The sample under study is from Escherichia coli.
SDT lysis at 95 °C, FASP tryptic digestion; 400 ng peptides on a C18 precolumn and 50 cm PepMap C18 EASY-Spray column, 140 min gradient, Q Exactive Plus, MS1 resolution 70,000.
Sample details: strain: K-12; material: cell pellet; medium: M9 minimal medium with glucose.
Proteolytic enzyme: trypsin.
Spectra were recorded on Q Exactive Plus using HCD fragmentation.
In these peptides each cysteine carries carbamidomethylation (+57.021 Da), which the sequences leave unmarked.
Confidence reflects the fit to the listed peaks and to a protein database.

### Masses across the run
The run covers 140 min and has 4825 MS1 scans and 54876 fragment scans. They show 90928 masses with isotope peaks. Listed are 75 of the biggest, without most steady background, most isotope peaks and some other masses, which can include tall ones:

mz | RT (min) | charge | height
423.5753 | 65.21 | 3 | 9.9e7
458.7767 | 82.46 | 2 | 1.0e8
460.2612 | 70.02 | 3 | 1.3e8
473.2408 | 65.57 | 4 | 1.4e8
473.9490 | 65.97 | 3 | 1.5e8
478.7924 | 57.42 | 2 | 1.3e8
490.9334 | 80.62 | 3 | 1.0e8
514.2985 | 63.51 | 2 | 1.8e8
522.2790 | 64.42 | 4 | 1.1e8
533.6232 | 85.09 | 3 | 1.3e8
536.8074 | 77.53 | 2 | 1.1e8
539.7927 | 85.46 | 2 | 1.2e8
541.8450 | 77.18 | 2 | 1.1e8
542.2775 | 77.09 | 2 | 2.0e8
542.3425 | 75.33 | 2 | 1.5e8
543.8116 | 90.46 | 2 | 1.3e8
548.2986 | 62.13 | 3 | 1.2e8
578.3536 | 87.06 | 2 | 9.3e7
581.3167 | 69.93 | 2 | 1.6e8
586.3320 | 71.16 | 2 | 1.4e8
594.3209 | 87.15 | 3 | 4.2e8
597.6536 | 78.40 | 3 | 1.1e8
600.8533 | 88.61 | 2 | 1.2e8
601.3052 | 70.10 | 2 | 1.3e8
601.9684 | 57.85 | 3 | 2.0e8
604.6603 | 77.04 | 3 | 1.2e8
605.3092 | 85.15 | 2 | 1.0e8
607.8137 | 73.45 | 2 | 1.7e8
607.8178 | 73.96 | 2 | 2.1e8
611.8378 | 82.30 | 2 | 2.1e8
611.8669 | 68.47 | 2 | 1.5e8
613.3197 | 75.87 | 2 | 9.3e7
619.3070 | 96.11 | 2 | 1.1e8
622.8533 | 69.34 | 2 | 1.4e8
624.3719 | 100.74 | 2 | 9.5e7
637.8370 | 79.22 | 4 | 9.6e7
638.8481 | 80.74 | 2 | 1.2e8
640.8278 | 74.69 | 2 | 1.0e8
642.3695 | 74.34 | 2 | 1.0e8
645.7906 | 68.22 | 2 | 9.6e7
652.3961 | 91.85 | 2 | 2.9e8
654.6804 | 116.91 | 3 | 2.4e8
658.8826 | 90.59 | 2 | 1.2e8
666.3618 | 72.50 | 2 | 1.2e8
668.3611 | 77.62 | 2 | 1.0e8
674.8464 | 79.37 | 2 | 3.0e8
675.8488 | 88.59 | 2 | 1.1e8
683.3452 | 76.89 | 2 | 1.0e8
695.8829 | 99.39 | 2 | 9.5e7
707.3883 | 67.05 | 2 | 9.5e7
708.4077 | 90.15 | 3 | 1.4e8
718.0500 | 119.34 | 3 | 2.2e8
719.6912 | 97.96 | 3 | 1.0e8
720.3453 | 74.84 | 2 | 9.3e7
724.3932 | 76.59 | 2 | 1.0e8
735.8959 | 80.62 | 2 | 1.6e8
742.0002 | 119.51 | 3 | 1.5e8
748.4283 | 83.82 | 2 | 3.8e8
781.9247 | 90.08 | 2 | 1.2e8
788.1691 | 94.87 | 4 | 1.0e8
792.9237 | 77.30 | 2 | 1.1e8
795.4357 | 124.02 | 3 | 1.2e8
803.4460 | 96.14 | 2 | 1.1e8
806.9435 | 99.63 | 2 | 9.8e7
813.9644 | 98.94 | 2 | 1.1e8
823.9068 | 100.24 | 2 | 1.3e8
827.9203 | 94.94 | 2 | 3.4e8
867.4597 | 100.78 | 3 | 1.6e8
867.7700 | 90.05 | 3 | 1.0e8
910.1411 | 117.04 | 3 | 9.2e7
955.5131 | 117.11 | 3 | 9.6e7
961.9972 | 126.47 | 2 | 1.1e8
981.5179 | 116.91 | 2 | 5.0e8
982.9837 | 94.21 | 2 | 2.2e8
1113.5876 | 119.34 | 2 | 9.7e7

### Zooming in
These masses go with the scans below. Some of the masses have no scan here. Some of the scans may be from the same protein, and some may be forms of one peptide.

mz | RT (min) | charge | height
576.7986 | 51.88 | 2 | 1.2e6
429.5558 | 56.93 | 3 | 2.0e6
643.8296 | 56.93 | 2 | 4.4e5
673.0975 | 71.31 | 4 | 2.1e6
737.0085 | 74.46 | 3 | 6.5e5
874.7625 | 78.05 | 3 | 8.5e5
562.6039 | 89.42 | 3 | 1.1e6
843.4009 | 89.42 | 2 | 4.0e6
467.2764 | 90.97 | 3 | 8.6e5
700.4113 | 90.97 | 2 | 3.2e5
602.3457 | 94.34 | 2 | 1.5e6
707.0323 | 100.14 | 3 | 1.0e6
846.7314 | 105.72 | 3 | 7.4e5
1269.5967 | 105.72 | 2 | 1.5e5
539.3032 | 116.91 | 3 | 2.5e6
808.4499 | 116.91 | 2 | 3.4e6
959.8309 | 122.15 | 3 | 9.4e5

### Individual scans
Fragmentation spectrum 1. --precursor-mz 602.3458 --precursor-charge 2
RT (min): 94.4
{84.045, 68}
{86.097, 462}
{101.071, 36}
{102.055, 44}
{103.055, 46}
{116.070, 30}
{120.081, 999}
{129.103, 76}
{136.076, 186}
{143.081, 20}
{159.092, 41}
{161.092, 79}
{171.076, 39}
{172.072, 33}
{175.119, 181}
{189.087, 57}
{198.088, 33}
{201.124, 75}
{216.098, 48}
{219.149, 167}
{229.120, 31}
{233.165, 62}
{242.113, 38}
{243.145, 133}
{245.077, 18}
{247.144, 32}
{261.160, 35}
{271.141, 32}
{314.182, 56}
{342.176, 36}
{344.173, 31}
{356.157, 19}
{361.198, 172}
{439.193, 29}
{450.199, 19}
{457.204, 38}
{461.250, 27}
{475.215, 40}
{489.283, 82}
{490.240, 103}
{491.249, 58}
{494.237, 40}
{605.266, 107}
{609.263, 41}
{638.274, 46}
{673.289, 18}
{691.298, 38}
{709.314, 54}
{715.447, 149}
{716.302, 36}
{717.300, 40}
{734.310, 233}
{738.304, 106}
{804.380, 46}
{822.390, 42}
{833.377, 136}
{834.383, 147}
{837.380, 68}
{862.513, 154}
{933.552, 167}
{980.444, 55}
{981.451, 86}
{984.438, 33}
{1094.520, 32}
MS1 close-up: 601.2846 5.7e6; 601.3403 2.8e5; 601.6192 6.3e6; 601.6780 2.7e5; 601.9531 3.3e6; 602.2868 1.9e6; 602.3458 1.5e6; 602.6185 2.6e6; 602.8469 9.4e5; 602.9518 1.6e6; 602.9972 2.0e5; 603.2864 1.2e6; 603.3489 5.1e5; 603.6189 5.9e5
Suggested sequence: GGGVAFLLSNLR
Match probability: 99%
Source protein: Ribonucleoside-diphosphate reductase 2 subunit alpha (nrdE, P39452)
Ions assigned:
175.119: y1
489.283: y4
715.447: y6
862.513: y7
933.552: y8
172.072: b3
271.141: b4
342.176: b5
243.145: a4
314.182: a5
201.124: int(LS)
233.165: int(FL-CO)
261.160: int(FL)
86.097: imm L/I
120.081: imm F
Probable second peptide in the scan: TSASQYALFVEDEWR (3+, m/z 601.29): b2 189.087, y2 361.198, b5 475.215, y3 490.240, y4 605.266, b7 709.314, y5 734.310, y6 833.377, y7 980.444

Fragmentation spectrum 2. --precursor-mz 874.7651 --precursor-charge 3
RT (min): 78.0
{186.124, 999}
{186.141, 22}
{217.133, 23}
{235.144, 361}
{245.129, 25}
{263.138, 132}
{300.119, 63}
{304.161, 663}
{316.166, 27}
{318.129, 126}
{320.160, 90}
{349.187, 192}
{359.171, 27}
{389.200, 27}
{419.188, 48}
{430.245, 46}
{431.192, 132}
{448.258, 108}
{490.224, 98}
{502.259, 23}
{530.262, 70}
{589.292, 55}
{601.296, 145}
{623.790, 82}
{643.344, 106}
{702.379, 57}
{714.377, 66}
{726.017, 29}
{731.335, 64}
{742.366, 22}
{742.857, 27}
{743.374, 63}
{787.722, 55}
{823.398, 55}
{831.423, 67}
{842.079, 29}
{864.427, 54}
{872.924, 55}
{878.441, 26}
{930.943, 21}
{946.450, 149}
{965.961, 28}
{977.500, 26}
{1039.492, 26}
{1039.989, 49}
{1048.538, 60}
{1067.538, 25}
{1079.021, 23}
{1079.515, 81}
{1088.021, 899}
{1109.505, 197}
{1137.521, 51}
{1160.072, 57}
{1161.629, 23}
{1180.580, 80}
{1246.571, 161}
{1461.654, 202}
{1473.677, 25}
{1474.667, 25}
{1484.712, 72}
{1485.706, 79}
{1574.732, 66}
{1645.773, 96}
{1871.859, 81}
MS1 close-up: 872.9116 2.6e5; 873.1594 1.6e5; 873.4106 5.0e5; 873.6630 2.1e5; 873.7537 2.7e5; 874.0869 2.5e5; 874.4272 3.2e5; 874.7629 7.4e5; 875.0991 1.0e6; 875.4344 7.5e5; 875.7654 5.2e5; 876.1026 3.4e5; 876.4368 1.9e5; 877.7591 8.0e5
Suggested sequence: VYGKPFADVAISQHYDELVADER
Match probability: 99%
Source protein: Ribonucleoside-diphosphate reductase 2 subunit alpha (nrdE, P39452)
Ions assigned:
304.161: y2
419.188: y3
490.224: y4
589.292: y5
702.379: y6
831.423: y7
946.450: y8
1109.505: y9
1246.571: y10
623.790: y10(2+)
1461.654: y12
731.335: y12(2+)
1574.732: y13
1645.773: y14
823.398: y14(2+)
872.924: y15(2+)
965.961: y17(2+)
1039.492: y18(2+)
1088.021: y19(2+)
1180.580: y21(2+)
263.138: b2
320.160: b3
448.258: b4
878.441: b8
977.500: b9
1048.538: b10
1161.629: b11
1160.072: b21(2+)
864.427: y15-NH3(2+)
1079.021: y19-H2O(2+)
1079.515: y19-NH3(2+)
245.129: b2-H2O
430.245: b4-H2O
235.144: a2
186.124: int(GK)
316.166: int(PFA)
349.187: int(YGK)
431.192: int(PFAD)
530.262: int(PFADV)
601.296: int(PFADVA)
1039.989: y18(2+) M+1

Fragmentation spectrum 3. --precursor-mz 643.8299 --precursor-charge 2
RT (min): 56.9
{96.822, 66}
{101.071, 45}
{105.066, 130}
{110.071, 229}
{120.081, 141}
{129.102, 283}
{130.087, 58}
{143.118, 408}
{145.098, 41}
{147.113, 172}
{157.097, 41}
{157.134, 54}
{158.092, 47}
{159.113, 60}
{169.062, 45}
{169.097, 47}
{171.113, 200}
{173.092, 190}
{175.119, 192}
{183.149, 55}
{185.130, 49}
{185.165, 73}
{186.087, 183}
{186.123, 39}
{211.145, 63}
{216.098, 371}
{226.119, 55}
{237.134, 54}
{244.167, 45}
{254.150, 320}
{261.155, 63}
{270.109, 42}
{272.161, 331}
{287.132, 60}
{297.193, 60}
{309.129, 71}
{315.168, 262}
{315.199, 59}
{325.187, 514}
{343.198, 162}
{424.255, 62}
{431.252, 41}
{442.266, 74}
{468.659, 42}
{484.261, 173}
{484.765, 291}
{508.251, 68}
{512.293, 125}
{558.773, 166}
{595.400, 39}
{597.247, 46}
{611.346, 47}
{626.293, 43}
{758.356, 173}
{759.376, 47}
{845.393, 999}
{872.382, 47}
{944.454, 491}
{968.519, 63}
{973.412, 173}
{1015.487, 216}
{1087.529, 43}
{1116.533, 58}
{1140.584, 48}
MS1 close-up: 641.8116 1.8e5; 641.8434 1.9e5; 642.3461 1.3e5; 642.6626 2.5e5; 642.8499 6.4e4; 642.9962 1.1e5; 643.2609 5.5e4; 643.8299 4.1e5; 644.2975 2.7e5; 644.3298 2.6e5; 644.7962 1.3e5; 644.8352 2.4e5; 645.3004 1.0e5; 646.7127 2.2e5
Suggested sequence: GLTAVSDMSHIR
Match probability: 99%
Source protein: Ribonucleoside-diphosphate reductase 2 subunit alpha (nrdE, P39452)
Ions assigned:
175.119: y1
512.293: y4
758.356: y6
845.393: y7
944.454: y8
1015.487: y9
508.251: y9(2+)
1116.533: y10
558.773: y10(2+)
171.113: b2
272.161: b3
343.198: b4
442.266: b5
158.092: y1-NH3
254.150: b3-H2O
325.187: b4-H2O
424.255: b5-H2O
143.118: a2
244.167: a3
315.199: a4
145.098: int(TA-CO)
173.092: int(TA)
110.071: imm H

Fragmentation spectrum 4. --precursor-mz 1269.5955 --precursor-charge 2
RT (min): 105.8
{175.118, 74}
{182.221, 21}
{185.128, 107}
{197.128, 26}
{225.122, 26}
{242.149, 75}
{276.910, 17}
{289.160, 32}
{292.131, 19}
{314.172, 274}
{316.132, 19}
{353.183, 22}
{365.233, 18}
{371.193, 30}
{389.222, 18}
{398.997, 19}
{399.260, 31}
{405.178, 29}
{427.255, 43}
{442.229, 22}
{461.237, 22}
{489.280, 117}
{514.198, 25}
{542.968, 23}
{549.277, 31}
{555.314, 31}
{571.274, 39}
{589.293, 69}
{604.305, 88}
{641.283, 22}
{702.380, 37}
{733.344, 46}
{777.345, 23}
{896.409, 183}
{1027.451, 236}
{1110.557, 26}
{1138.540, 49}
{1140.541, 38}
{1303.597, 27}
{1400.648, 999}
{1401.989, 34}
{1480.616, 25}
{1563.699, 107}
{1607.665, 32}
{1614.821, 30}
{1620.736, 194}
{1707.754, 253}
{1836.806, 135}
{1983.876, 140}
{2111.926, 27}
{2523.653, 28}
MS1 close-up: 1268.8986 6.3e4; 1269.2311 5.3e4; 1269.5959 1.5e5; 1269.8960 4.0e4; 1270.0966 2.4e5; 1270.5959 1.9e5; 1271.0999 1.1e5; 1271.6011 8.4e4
Suggested sequence: LAEIQFESGYPYIMYEDTVNR
Match probability: 99%
Source protein: Ribonucleoside-diphosphate reductase 2 subunit alpha (nrdE, P39452)
Ions assigned:
175.118: y1
289.160: y2
489.280: y4
604.305: y5
733.344: y6
896.409: y7
1027.451: y8
1140.541: y9
1303.597: y10
1400.648: y11
1563.699: y12
1620.736: y13
1707.754: y14
1836.806: y15
1983.876: y16
2111.926: y17
185.128: b2
314.172: b3
427.255: b4
555.314: b5
702.380: b6
1138.540: b10
399.260: a4
242.149: int(IQ)
353.183: int(EIQ-H2O)
371.193: int(EIQ)
405.178: int(QFE)
442.229: int(AEIQ)

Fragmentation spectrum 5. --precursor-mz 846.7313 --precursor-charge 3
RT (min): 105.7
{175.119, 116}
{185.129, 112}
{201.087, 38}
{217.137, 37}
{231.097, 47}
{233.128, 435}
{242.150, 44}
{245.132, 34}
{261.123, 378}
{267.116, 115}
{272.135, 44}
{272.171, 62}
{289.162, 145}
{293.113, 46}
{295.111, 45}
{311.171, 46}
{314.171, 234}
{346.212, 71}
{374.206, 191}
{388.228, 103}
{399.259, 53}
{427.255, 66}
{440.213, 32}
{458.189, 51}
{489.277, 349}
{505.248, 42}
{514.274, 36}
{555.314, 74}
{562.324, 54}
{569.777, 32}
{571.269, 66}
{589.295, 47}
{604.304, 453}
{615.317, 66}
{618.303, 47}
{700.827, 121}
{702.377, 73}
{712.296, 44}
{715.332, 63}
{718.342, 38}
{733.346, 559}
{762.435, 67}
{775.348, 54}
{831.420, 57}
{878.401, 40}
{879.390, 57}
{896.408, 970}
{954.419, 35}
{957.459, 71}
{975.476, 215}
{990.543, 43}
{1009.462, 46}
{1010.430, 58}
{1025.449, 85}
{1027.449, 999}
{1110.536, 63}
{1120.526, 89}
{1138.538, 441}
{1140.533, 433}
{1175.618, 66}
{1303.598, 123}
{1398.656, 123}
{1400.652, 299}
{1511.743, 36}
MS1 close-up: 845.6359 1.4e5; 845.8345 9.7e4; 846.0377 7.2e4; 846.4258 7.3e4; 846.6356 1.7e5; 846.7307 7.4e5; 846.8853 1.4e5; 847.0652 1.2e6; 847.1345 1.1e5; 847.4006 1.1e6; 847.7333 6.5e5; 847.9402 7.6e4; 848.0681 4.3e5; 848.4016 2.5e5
Same neutral mass as scan 4, in a different charge state and at about the same time. Recurring here: scan 4's y4, y5, y6, y7, y8, y9, y10 and y11.
Suggested sequence: LAEIQFESGYPYIMYEDTVNR
Match probability: 99%
Source protein: Ribonucleoside-diphosphate reductase 2 subunit alpha (nrdE, P39452)
Ions assigned:
175.119: y1
289.162: y2
388.228: y3
489.277: y4
604.304: y5
733.346: y6
896.408: y7
1027.449: y8
1140.533: y9
1303.598: y10
1400.652: y11
700.827: y11(2+)
185.129: b2
314.171: b3
427.255: b4
555.314: b5
702.377: b6
831.420: b7
975.476: b9
1138.538: b10
1398.656: b12
1511.743: b13
272.135: y2-NH3
715.332: y6-H2O
878.401: y7-H2O
879.390: y7-NH3
1010.430: y8-NH3
957.459: b9-H2O
1120.526: b10-H2O
399.259: a4
201.087: int(AE)
217.137: int(IM-CO)
233.128: int(YP-CO)
242.150: int(IQ)
245.132: int(IM)
261.123: int(YP)
267.116: int(MY-CO)
293.113: int(YE)
295.111: int(MY)
374.206: int(PYI)
505.248: int(PYIM)

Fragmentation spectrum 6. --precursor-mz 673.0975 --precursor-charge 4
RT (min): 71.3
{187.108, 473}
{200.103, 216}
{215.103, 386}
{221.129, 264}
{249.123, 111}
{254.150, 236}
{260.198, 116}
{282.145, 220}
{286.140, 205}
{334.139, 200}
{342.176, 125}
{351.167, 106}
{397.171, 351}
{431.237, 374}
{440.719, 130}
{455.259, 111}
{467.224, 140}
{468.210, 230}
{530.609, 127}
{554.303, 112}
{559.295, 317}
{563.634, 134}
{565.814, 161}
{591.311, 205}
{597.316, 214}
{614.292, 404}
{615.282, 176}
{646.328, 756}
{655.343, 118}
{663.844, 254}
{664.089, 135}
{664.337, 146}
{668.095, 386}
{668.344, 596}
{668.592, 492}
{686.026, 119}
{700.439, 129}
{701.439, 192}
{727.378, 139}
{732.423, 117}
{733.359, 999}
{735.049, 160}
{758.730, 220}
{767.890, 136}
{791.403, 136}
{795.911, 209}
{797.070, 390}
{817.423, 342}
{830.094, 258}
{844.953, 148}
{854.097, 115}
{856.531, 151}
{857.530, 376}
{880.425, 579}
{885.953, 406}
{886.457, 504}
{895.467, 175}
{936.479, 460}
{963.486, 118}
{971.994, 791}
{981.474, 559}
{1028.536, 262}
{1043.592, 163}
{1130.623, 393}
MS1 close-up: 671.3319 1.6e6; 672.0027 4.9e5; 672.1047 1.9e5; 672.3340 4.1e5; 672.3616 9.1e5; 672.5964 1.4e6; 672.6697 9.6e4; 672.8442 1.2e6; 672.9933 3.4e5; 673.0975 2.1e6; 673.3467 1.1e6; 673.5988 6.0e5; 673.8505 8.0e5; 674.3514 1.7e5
Suggested sequence: QAVDAFIATHVRPNSVTFSSQQQR as its M+2 isotope
Match probability: 99%
Source protein: Ribonucleoside-diphosphate reductase 2 subunit alpha (nrdE, P39452)
Ions assigned:
431.237: y3
559.295: y4
646.328: y5
733.359: y6
880.425: y7
440.719: y7(2+)
981.474: y8
767.890: y13(2+)
817.423: y14(2+)
885.953: y15(2+)
936.479: y16(2+)
971.994: y17(2+)
1028.536: y18(2+)
686.026: y18(3+)
735.049: y19(3+)
758.730: y20(3+)
797.070: y21(3+)
830.094: y22(3+)
200.103: b2
963.486: y17-NH3(2+)
282.145: b3-NH3
397.171: b4-NH3
467.224: b5-H2O
468.210: b5-NH3
614.292: b6-H2O
615.282: b6-NH3
727.378: b7-H2O
795.911: b15-NH3(2+)
844.953: b16-H2O(2+)
895.467: b17-H2O(2+)
668.095: precursor-H2O(4+)
668.344: precursor-NH3(4+)
187.108: int(SV)
215.103: int(VD)
221.129: int(TF-CO)
249.123: int(TF)
286.140: int(AVD)
334.139: int(DAF)
668.592: precursor-NH3(4+) M+1
886.457: y15(2+) M+1

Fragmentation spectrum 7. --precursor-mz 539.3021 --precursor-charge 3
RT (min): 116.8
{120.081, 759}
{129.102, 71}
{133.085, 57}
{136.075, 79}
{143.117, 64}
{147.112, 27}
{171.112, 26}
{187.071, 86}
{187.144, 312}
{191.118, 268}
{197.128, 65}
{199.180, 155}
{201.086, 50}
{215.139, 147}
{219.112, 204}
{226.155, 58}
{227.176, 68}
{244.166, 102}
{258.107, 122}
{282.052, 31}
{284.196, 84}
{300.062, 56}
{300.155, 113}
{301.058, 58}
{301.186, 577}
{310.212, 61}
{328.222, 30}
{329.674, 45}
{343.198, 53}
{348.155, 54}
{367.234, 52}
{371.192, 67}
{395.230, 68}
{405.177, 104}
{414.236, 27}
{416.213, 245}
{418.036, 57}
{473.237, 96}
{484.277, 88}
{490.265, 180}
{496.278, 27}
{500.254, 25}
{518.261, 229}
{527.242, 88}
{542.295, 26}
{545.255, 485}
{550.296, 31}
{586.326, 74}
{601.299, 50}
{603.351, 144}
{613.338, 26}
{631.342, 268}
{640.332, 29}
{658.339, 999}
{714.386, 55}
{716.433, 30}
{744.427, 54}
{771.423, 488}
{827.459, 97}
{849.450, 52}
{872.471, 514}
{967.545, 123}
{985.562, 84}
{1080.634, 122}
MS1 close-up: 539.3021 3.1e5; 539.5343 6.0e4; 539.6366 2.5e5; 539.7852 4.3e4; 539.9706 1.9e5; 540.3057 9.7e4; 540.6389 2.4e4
Suggested sequence: FAEGILLTLIEDGPK
Match probability: 99%
Source protein: NADPH-dependent aldehyde reductase YqhD (yqhD, Q46856)
Ions assigned:
147.112: y1
244.166: y2
301.186: y3
416.213: y4
545.255: y5
658.339: y6
329.674: y6(2+)
771.423: y7
872.471: y8
985.562: y9
219.112: b2
348.155: b3
405.177: b4
518.261: b5
631.342: b6
744.427: b7
129.102: y1-H2O
226.155: y2-H2O
527.242: y5-H2O
640.332: y6-H2O
967.545: y9-H2O
484.277: y9-H2O(2+)
1080.634: y10-H2O
500.254: b5-H2O
613.338: b6-H2O
827.459: b8-H2O
191.118: a2
490.265: a5
603.351: a6
716.433: a7
143.117: int(GI-CO)
171.112: int(GI)
187.071: int(EG)
187.144: int(LT-CO)
197.128: int(LT-H2O)
199.180: int(IL-CO)
201.086: int(AE)
215.139: int(LT)
227.176: int(IL)
258.107: int(AEG)
284.196: int(GIL)
300.155: int(EGI)
310.212: int(LLT-H2O)
328.222: int(LLT)
371.192: int(AEGI)
120.081: imm F

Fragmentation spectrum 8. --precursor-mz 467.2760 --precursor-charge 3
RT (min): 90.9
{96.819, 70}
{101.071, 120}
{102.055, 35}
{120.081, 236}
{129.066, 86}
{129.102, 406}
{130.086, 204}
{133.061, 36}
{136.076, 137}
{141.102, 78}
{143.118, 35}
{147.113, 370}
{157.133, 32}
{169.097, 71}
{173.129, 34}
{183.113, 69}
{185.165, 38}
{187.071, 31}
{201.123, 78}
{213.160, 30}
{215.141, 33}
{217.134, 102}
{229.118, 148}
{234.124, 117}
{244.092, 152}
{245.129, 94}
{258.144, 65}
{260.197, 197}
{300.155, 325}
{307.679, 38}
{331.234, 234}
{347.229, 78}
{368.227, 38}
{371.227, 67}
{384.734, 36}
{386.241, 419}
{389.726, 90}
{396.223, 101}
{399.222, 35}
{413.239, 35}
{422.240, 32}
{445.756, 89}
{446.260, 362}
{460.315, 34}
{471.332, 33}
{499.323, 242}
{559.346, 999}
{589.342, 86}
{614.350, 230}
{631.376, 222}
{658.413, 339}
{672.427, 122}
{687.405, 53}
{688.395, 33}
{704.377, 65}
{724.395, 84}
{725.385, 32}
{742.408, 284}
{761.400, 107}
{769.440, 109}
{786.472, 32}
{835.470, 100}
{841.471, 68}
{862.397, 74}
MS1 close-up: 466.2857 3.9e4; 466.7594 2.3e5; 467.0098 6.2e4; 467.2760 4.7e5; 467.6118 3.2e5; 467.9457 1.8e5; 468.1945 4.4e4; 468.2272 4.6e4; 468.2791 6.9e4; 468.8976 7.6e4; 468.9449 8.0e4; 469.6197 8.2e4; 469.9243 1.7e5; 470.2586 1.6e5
Suggested sequence: KTGVLDQVLDALK
Match probability: 99%
Source protein: NADPH-dependent aldehyde reductase YqhD (yqhD, Q46856)
Ions assigned:
147.113: y1
260.197: y2
331.234: y3
446.260: y4
559.346: y5
658.413: y6
786.472: y7
386.241: b4
499.323: b5
614.350: b6
307.679: b6(2+)
742.408: b7
841.471: b8
129.102: y1-H2O
130.086: y1-NH3
769.440: y7-NH3
384.734: y7-H2O(2+)
368.227: b4-H2O
724.395: b7-H2O
725.385: b7-NH3
471.332: a5
185.165: int(VL-CO)
187.071: int(DA)
201.123: int(LD-CO)
213.160: int(VL)
229.118: int(LD)
244.092: int(DQ)
258.144: int(TGV)
300.155: int(LDA)
371.227: int(TGVL)
399.222: int(VLDA)
413.239: int(LDAL)
101.071: imm Q
Probable second peptide in the scan: VKHPSEIVNVGDEITVK (4+, m/z 466.76): y3 347.229, y4 460.315, y6 704.377, y7 761.400

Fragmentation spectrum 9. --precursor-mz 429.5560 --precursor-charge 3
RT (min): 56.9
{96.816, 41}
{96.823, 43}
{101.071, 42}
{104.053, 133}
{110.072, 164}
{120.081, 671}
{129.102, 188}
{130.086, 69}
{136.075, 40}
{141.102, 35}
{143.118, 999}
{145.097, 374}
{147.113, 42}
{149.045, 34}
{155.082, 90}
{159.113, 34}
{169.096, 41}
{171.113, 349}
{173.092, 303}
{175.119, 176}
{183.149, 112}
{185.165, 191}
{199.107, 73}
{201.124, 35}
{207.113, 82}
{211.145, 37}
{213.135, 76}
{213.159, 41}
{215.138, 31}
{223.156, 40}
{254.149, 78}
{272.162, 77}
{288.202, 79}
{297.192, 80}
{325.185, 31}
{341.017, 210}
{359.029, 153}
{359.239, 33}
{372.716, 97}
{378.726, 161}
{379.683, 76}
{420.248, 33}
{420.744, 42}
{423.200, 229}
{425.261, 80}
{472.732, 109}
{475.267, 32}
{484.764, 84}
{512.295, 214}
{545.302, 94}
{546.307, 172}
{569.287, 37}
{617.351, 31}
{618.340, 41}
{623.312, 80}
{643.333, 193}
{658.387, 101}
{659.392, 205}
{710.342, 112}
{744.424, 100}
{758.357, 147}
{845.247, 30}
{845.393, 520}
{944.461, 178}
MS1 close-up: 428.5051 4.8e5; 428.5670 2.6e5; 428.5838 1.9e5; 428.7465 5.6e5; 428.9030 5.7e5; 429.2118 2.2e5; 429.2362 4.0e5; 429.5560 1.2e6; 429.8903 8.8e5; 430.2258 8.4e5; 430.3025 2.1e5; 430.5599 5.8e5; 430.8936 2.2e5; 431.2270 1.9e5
The same neutral mass as scan 3, in a different charge state and at about the same time. Shared peaks include scan 3's b2, b3, y1, y4, y6, y7 and y8.
Suggested sequence: GLTAVSDMSHIR
Match probability: 99%
Source protein: Ribonucleoside-diphosphate reductase 2 subunit alpha (nrdE, P39452)
Ions assigned:
175.119: y1
288.202: y2
425.261: y3
213.135: y3(2+)
512.295: y4
643.333: y5
758.357: y6
379.683: y6(2+)
845.393: y7
423.200: y7(2+)
944.461: y8
472.732: y8(2+)
171.113: b2
272.162: b3
254.149: b3-H2O
325.185: b4-H2O
143.118: a2
145.097: int(TA-CO)
155.082: int(TA-H2O)
173.092: int(TA)
215.138: int(LT)
104.053: imm M
110.072: imm H

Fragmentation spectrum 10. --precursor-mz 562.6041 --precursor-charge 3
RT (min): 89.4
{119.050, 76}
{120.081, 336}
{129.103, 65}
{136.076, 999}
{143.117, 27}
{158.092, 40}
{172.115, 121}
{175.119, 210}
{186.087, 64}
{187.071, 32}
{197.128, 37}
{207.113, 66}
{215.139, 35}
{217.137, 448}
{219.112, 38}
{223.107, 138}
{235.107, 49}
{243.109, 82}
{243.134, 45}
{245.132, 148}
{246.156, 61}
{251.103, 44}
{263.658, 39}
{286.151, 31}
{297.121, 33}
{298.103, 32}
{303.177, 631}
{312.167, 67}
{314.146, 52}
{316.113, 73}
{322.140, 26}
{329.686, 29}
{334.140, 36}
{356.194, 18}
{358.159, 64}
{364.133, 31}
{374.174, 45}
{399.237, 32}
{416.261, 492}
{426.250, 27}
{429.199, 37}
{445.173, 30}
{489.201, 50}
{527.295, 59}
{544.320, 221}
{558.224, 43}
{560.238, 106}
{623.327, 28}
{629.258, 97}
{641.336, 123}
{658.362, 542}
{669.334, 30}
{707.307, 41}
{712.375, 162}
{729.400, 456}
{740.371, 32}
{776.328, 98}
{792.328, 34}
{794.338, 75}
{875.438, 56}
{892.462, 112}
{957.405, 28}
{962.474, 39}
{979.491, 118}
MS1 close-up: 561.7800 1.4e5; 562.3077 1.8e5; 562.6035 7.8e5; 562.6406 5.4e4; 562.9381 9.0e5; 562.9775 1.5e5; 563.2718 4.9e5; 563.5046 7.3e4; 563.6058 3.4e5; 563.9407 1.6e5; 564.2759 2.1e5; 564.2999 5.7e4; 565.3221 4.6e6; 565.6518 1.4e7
Suggested sequence: MLEDAFSYANQLGAR
Match probability: 99%
Source protein: Ribonucleoside-diphosphate reductase 2 subunit alpha (nrdE, P39452)
Ions assigned:
175.119: y1
246.156: y2
303.177: y3
416.261: y4
544.320: y5
658.362: y6
329.686: y6(2+)
729.400: y7
892.462: y8
979.491: y9
245.132: b2
374.174: b3
489.201: b4
560.238: b5
707.307: b6
794.338: b7
957.405: b8
158.092: y1-NH3
286.151: y3-NH3
399.237: y4-NH3
527.295: y5-NH3
641.336: y6-NH3
712.375: y7-NH3
875.438: y8-NH3
962.474: y9-NH3
776.328: b7-H2O
217.137: a2
186.087: int(AN)
187.071: int(DA)
207.113: int(FS-CO)
215.139: int(LE-CO)
219.112: int(AF)
223.107: int(SY-CO)
235.107: int(FS)
243.109: int(NQ)
243.134: int(LE)
251.103: int(SY)
298.103: int(EDA-H2O)
314.146: int(ANQ)
316.113: int(EDA)
322.140: int(SYA)
334.140: int(DAF)
356.194: int(NQL)
358.159: int(LED)
429.199: int(LEDA)
120.081: imm F
136.076: imm Y

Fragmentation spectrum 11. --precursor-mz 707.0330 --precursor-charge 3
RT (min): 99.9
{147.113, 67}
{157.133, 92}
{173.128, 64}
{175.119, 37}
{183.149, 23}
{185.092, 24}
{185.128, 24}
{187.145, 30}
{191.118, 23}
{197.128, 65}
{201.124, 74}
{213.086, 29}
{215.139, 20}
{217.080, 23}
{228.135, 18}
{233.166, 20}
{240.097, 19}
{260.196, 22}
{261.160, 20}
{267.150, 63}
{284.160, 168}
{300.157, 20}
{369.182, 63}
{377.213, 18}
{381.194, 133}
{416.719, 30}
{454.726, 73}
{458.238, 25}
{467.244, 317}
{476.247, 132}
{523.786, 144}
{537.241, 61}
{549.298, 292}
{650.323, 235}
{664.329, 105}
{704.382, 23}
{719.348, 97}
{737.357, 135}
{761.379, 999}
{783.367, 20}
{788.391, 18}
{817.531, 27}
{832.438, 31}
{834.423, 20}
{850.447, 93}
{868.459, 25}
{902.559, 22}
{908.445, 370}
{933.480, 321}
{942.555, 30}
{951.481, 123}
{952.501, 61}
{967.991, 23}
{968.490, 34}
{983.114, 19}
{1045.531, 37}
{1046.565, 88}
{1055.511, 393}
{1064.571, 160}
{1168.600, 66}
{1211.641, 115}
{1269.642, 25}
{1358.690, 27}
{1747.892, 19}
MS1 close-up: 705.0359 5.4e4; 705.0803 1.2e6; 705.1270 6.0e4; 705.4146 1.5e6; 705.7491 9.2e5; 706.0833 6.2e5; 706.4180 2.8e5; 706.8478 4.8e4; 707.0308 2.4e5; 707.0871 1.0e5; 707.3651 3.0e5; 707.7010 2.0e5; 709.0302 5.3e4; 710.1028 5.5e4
Suggested sequence: HVDQGLSLTLFFPDTATTR
Match probability: 99%
Source protein: Ribonucleoside-diphosphate reductase 2 subunit alpha (nrdE, P39452)
Ions assigned:
175.119: y1
377.213: y3
549.298: y5
664.329: y6
761.379: y7
381.194: y7(2+)
908.445: y8
454.726: y8(2+)
1055.511: y9
1168.600: y10
1269.642: y11
537.241: b5
650.323: b6
737.357: b7
369.182: b7(2+)
850.447: b8
951.481: b9
476.247: b9(2+)
1064.571: b10
1211.641: b11
719.348: b7-H2O
832.438: b8-H2O
416.719: b8-H2O(2+)
933.480: b9-H2O
467.244: b9-H2O(2+)
1046.565: b10-H2O
523.786: b10-H2O(2+)
173.128: int(LS-CO)
185.092: int(PD-CO)
187.145: int(LT-CO)
197.128: int(LT-H2O)
201.124: int(LS)
213.086: int(PD)
215.139: int(LT)
217.080: int(DT)
233.166: int(LF-CO)
261.160: int(LF)

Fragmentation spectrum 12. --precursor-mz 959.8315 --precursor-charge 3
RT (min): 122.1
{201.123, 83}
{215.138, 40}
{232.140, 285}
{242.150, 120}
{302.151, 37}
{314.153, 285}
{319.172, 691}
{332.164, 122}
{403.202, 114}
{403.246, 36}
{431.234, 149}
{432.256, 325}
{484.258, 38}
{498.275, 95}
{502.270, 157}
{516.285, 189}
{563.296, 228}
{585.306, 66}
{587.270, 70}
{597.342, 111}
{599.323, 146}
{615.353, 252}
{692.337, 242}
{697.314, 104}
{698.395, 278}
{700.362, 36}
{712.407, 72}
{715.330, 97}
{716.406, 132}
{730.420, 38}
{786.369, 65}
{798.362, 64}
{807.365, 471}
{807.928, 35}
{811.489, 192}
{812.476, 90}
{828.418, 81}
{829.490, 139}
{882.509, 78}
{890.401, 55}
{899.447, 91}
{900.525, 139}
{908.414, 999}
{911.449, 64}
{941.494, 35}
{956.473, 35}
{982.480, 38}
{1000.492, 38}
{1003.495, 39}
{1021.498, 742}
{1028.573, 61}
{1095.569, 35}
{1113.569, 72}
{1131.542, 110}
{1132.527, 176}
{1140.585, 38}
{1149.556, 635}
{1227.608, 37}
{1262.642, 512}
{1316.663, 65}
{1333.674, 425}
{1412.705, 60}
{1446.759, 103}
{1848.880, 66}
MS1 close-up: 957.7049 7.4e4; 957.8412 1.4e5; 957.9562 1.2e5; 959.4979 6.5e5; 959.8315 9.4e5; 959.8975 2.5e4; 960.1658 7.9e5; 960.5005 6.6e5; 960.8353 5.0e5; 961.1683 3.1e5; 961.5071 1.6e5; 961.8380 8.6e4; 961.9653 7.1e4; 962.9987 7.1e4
Suggested sequence: VTMVALTLAQGDETLALQLTDEMLSGR as its M+1 isotope
Match probability: 99%
Source protein: Ribonucleoside-diphosphate reductase 2 subunit alpha (nrdE, P39452)
Ions assigned:
232.140: y2
319.172: y3
432.256: y4
563.296: y5
692.337: y6
807.365: y7
908.414: y8
1021.498: y9
1149.556: y10
1262.642: y11
1333.674: y12
1446.759: y13
1848.880: y17
201.123: b2
332.164: b3
431.234: b4
502.270: b5
615.353: b6
716.406: b7
829.490: b8
900.525: b9
1028.573: b10
890.401: y8-H2O
1003.495: y9-H2O
1131.542: y10-H2O
1132.527: y10-NH3
1316.663: y12-NH3
314.153: b3-H2O
484.258: b5-H2O
597.342: b6-H2O
698.395: b7-H2O
882.509: b9-H2O
1412.705: b14-H2O
215.138: int(LT)
242.150: int(LQ)
302.151: int(MVA)
403.202: int(TMVA)

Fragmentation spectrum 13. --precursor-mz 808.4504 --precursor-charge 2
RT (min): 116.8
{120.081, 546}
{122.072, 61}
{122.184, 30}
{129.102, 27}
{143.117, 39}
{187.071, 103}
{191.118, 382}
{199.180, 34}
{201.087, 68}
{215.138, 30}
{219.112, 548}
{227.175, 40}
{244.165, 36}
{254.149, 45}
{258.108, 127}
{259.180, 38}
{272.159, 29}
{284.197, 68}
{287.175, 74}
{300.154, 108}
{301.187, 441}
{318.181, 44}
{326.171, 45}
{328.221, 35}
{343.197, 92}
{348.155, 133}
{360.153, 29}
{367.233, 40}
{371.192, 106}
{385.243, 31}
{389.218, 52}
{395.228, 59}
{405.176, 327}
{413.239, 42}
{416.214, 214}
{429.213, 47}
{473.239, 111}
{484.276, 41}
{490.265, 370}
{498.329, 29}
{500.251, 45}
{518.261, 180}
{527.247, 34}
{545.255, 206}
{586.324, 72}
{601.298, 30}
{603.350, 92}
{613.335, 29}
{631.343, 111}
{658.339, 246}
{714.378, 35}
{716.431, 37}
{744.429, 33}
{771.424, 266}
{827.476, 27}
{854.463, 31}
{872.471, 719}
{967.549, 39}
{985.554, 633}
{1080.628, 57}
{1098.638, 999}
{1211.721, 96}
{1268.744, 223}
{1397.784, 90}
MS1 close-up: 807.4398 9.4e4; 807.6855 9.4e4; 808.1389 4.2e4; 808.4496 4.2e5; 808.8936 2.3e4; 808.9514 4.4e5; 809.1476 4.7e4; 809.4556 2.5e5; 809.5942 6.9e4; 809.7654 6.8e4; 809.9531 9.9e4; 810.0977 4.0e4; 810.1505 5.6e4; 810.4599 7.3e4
Same neutral mass as scan 7, in a different charge state and at about the same time. Recurring here: that scan's y2, y3, y4, y5, y6, y7, y8 and y9.
Suggested sequence: FAEGILLTLIEDGPK
Match probability: 99%
Source protein: NADPH-dependent aldehyde reductase YqhD (yqhD, Q46856)
Ions assigned:
244.165: y2
301.187: y3
416.214: y4
545.255: y5
658.339: y6
771.424: y7
872.471: y8
985.554: y9
1098.638: y10
1211.721: y11
1268.744: y12
1397.784: y13
219.112: b2
348.155: b3
405.176: b4
518.261: b5
631.343: b6
744.429: b7
129.102: y1-H2O
527.247: y5-H2O
854.463: y8-H2O
967.549: y9-H2O
484.276: y9-H2O(2+)
1080.628: y10-H2O
500.251: b5-H2O
613.335: b6-H2O
191.118: a2
490.265: a5
603.350: a6
716.431: a7
187.071: int(EG)
199.180: int(IL-CO)
201.087: int(AE)
215.138: int(LT)
227.175: int(IL)
258.108: int(AEG)
284.197: int(GIL)
300.154: int(EGI)
328.221: int(LLT)
371.192: int(AEGI)
413.239: int(EGIL)
120.081: imm F

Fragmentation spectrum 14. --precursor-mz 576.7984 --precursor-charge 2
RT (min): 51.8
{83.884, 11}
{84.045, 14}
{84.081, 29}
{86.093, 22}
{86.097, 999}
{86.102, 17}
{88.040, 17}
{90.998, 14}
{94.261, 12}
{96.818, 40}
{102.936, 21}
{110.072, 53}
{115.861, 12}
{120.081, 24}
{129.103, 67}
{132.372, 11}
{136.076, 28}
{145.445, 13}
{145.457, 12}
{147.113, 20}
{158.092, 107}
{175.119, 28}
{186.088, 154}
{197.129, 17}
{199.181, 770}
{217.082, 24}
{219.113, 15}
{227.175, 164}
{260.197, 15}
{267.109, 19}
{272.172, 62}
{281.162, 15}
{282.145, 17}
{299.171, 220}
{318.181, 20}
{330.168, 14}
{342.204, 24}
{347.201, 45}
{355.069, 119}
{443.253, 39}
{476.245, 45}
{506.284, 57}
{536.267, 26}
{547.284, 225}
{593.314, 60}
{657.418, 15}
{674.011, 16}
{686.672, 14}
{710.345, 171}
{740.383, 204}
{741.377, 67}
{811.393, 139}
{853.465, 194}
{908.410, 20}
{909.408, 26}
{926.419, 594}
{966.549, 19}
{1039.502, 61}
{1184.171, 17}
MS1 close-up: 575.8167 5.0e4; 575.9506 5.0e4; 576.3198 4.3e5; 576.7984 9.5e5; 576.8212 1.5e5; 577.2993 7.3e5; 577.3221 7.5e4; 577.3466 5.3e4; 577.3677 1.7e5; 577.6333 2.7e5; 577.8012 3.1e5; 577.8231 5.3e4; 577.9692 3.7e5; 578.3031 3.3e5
Suggested sequence: IIDTYAEATR
Match probability: 99%
Source protein: Ribonucleoside-diphosphate reductase 2 subunit alpha (nrdE, P39452)
Ions assigned:
175.119: y1
347.201: y3
476.245: y4
547.284: y5
710.345: y6
811.393: y7
926.419: y8
1039.502: y9
227.175: b2
342.204: b3
443.253: b4
158.092: y1-NH3
908.410: y8-H2O
199.181: a2
217.082: int(DT)
330.168: int(IDT)
84.045: imm E-H2O
86.097: imm L/I
88.040: imm D
136.076: imm Y

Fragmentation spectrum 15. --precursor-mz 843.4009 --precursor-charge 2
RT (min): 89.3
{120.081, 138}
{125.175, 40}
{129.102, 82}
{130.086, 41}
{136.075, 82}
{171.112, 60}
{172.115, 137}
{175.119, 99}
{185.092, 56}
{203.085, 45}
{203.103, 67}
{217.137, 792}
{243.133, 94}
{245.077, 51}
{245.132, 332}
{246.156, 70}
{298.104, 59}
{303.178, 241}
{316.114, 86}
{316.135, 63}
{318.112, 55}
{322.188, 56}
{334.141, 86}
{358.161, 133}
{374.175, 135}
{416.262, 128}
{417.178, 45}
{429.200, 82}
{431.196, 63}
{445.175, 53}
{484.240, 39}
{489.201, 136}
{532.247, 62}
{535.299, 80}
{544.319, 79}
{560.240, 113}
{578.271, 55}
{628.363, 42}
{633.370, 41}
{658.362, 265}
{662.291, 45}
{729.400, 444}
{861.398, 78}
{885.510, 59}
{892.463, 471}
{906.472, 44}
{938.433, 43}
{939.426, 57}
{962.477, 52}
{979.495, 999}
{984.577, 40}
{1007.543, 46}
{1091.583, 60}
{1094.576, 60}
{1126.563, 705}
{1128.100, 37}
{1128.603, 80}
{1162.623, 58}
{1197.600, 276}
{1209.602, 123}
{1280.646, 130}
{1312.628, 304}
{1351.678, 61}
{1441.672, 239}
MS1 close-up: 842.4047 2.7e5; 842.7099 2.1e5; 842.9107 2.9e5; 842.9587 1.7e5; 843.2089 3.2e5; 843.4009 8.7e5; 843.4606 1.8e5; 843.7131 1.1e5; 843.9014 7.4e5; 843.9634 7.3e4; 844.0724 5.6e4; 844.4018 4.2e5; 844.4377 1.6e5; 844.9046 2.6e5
Same neutral mass as scan 10, at another charge and at about the same time. Recurring here: that scan's y2, y3, y4, y5, y6, y7, y8 and y9.
Suggested sequence: MLEDAFSYANQLGAR
Match probability: 99%
Source protein: Ribonucleoside-diphosphate reductase 2 subunit alpha (nrdE, P39452)
Ions assigned:
175.119: y1
246.156: y2
303.178: y3
416.262: y4
544.319: y5
658.362: y6
729.400: y7
892.463: y8
979.495: y9
1126.563: y10
1197.600: y11
1312.628: y12
1441.672: y13
245.132: b2
374.175: b3
489.201: b4
560.240: b5
962.477: y9-NH3
217.137: a2
532.247: a5
171.112: int(LG)
243.133: int(LE)
245.077: int(ED)
298.104: int(EDA-H2O)
316.114: int(EDA)
334.141: int(DAF)
358.161: int(LED)
429.200: int(LEDA)
120.081: imm F
136.075: imm Y

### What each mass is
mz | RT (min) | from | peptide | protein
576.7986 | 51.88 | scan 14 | IIDTYAEATR | nrdE
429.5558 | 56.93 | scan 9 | GLTAVSDMSHIR | nrdE
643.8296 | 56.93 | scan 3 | GLTAVSDMSHIR | nrdE
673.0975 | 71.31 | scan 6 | QAVDAFIATHVRPNSVTFSSQQQR as its M+2 isotope | nrdE
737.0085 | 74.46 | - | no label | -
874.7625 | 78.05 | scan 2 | VYGKPFADVAISQHYDELVADER | nrdE
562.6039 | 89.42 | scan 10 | MLEDAFSYANQLGAR | nrdE
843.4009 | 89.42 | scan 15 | MLEDAFSYANQLGAR | nrdE
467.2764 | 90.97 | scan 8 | KTGVLDQVLDALK | yqhD
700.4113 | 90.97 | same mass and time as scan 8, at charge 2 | KTGVLDQVLDALK | yqhD
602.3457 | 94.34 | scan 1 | GGGVAFLLSNLR | nrdE
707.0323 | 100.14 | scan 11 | HVDQGLSLTLFFPDTATTR | nrdE
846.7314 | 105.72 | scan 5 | LAEIQFESGYPYIMYEDTVNR | nrdE
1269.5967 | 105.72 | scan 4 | LAEIQFESGYPYIMYEDTVNR | nrdE
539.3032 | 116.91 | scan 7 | FAEGILLTLIEDGPK | yqhD
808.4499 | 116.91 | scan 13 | FAEGILLTLIEDGPK | yqhD
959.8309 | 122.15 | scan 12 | VTMVALTLAQGDETLALQLTDEMLSGR as its M+1 isotope | nrdE

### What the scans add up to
- Scans 1, 2, 3, 4, 5, 6, 9, 10, 11, 12, 14 and 15: 9 peptides of Ribonucleoside-diphosphate reductase 2 subunit alpha (nrdE, P39452). These scans cover residues 39-62, 130-156, 204-215, 237-251, 317-339, 354-374, 441-452 and 646-674 of its 714 residues.
- Scans 7, 8 and 13: 2 peptides of NADPH-dependent aldehyde reductase YqhD (yqhD, Q46856). These scans cover residues 43-55 and 216-230 of its 387 residues.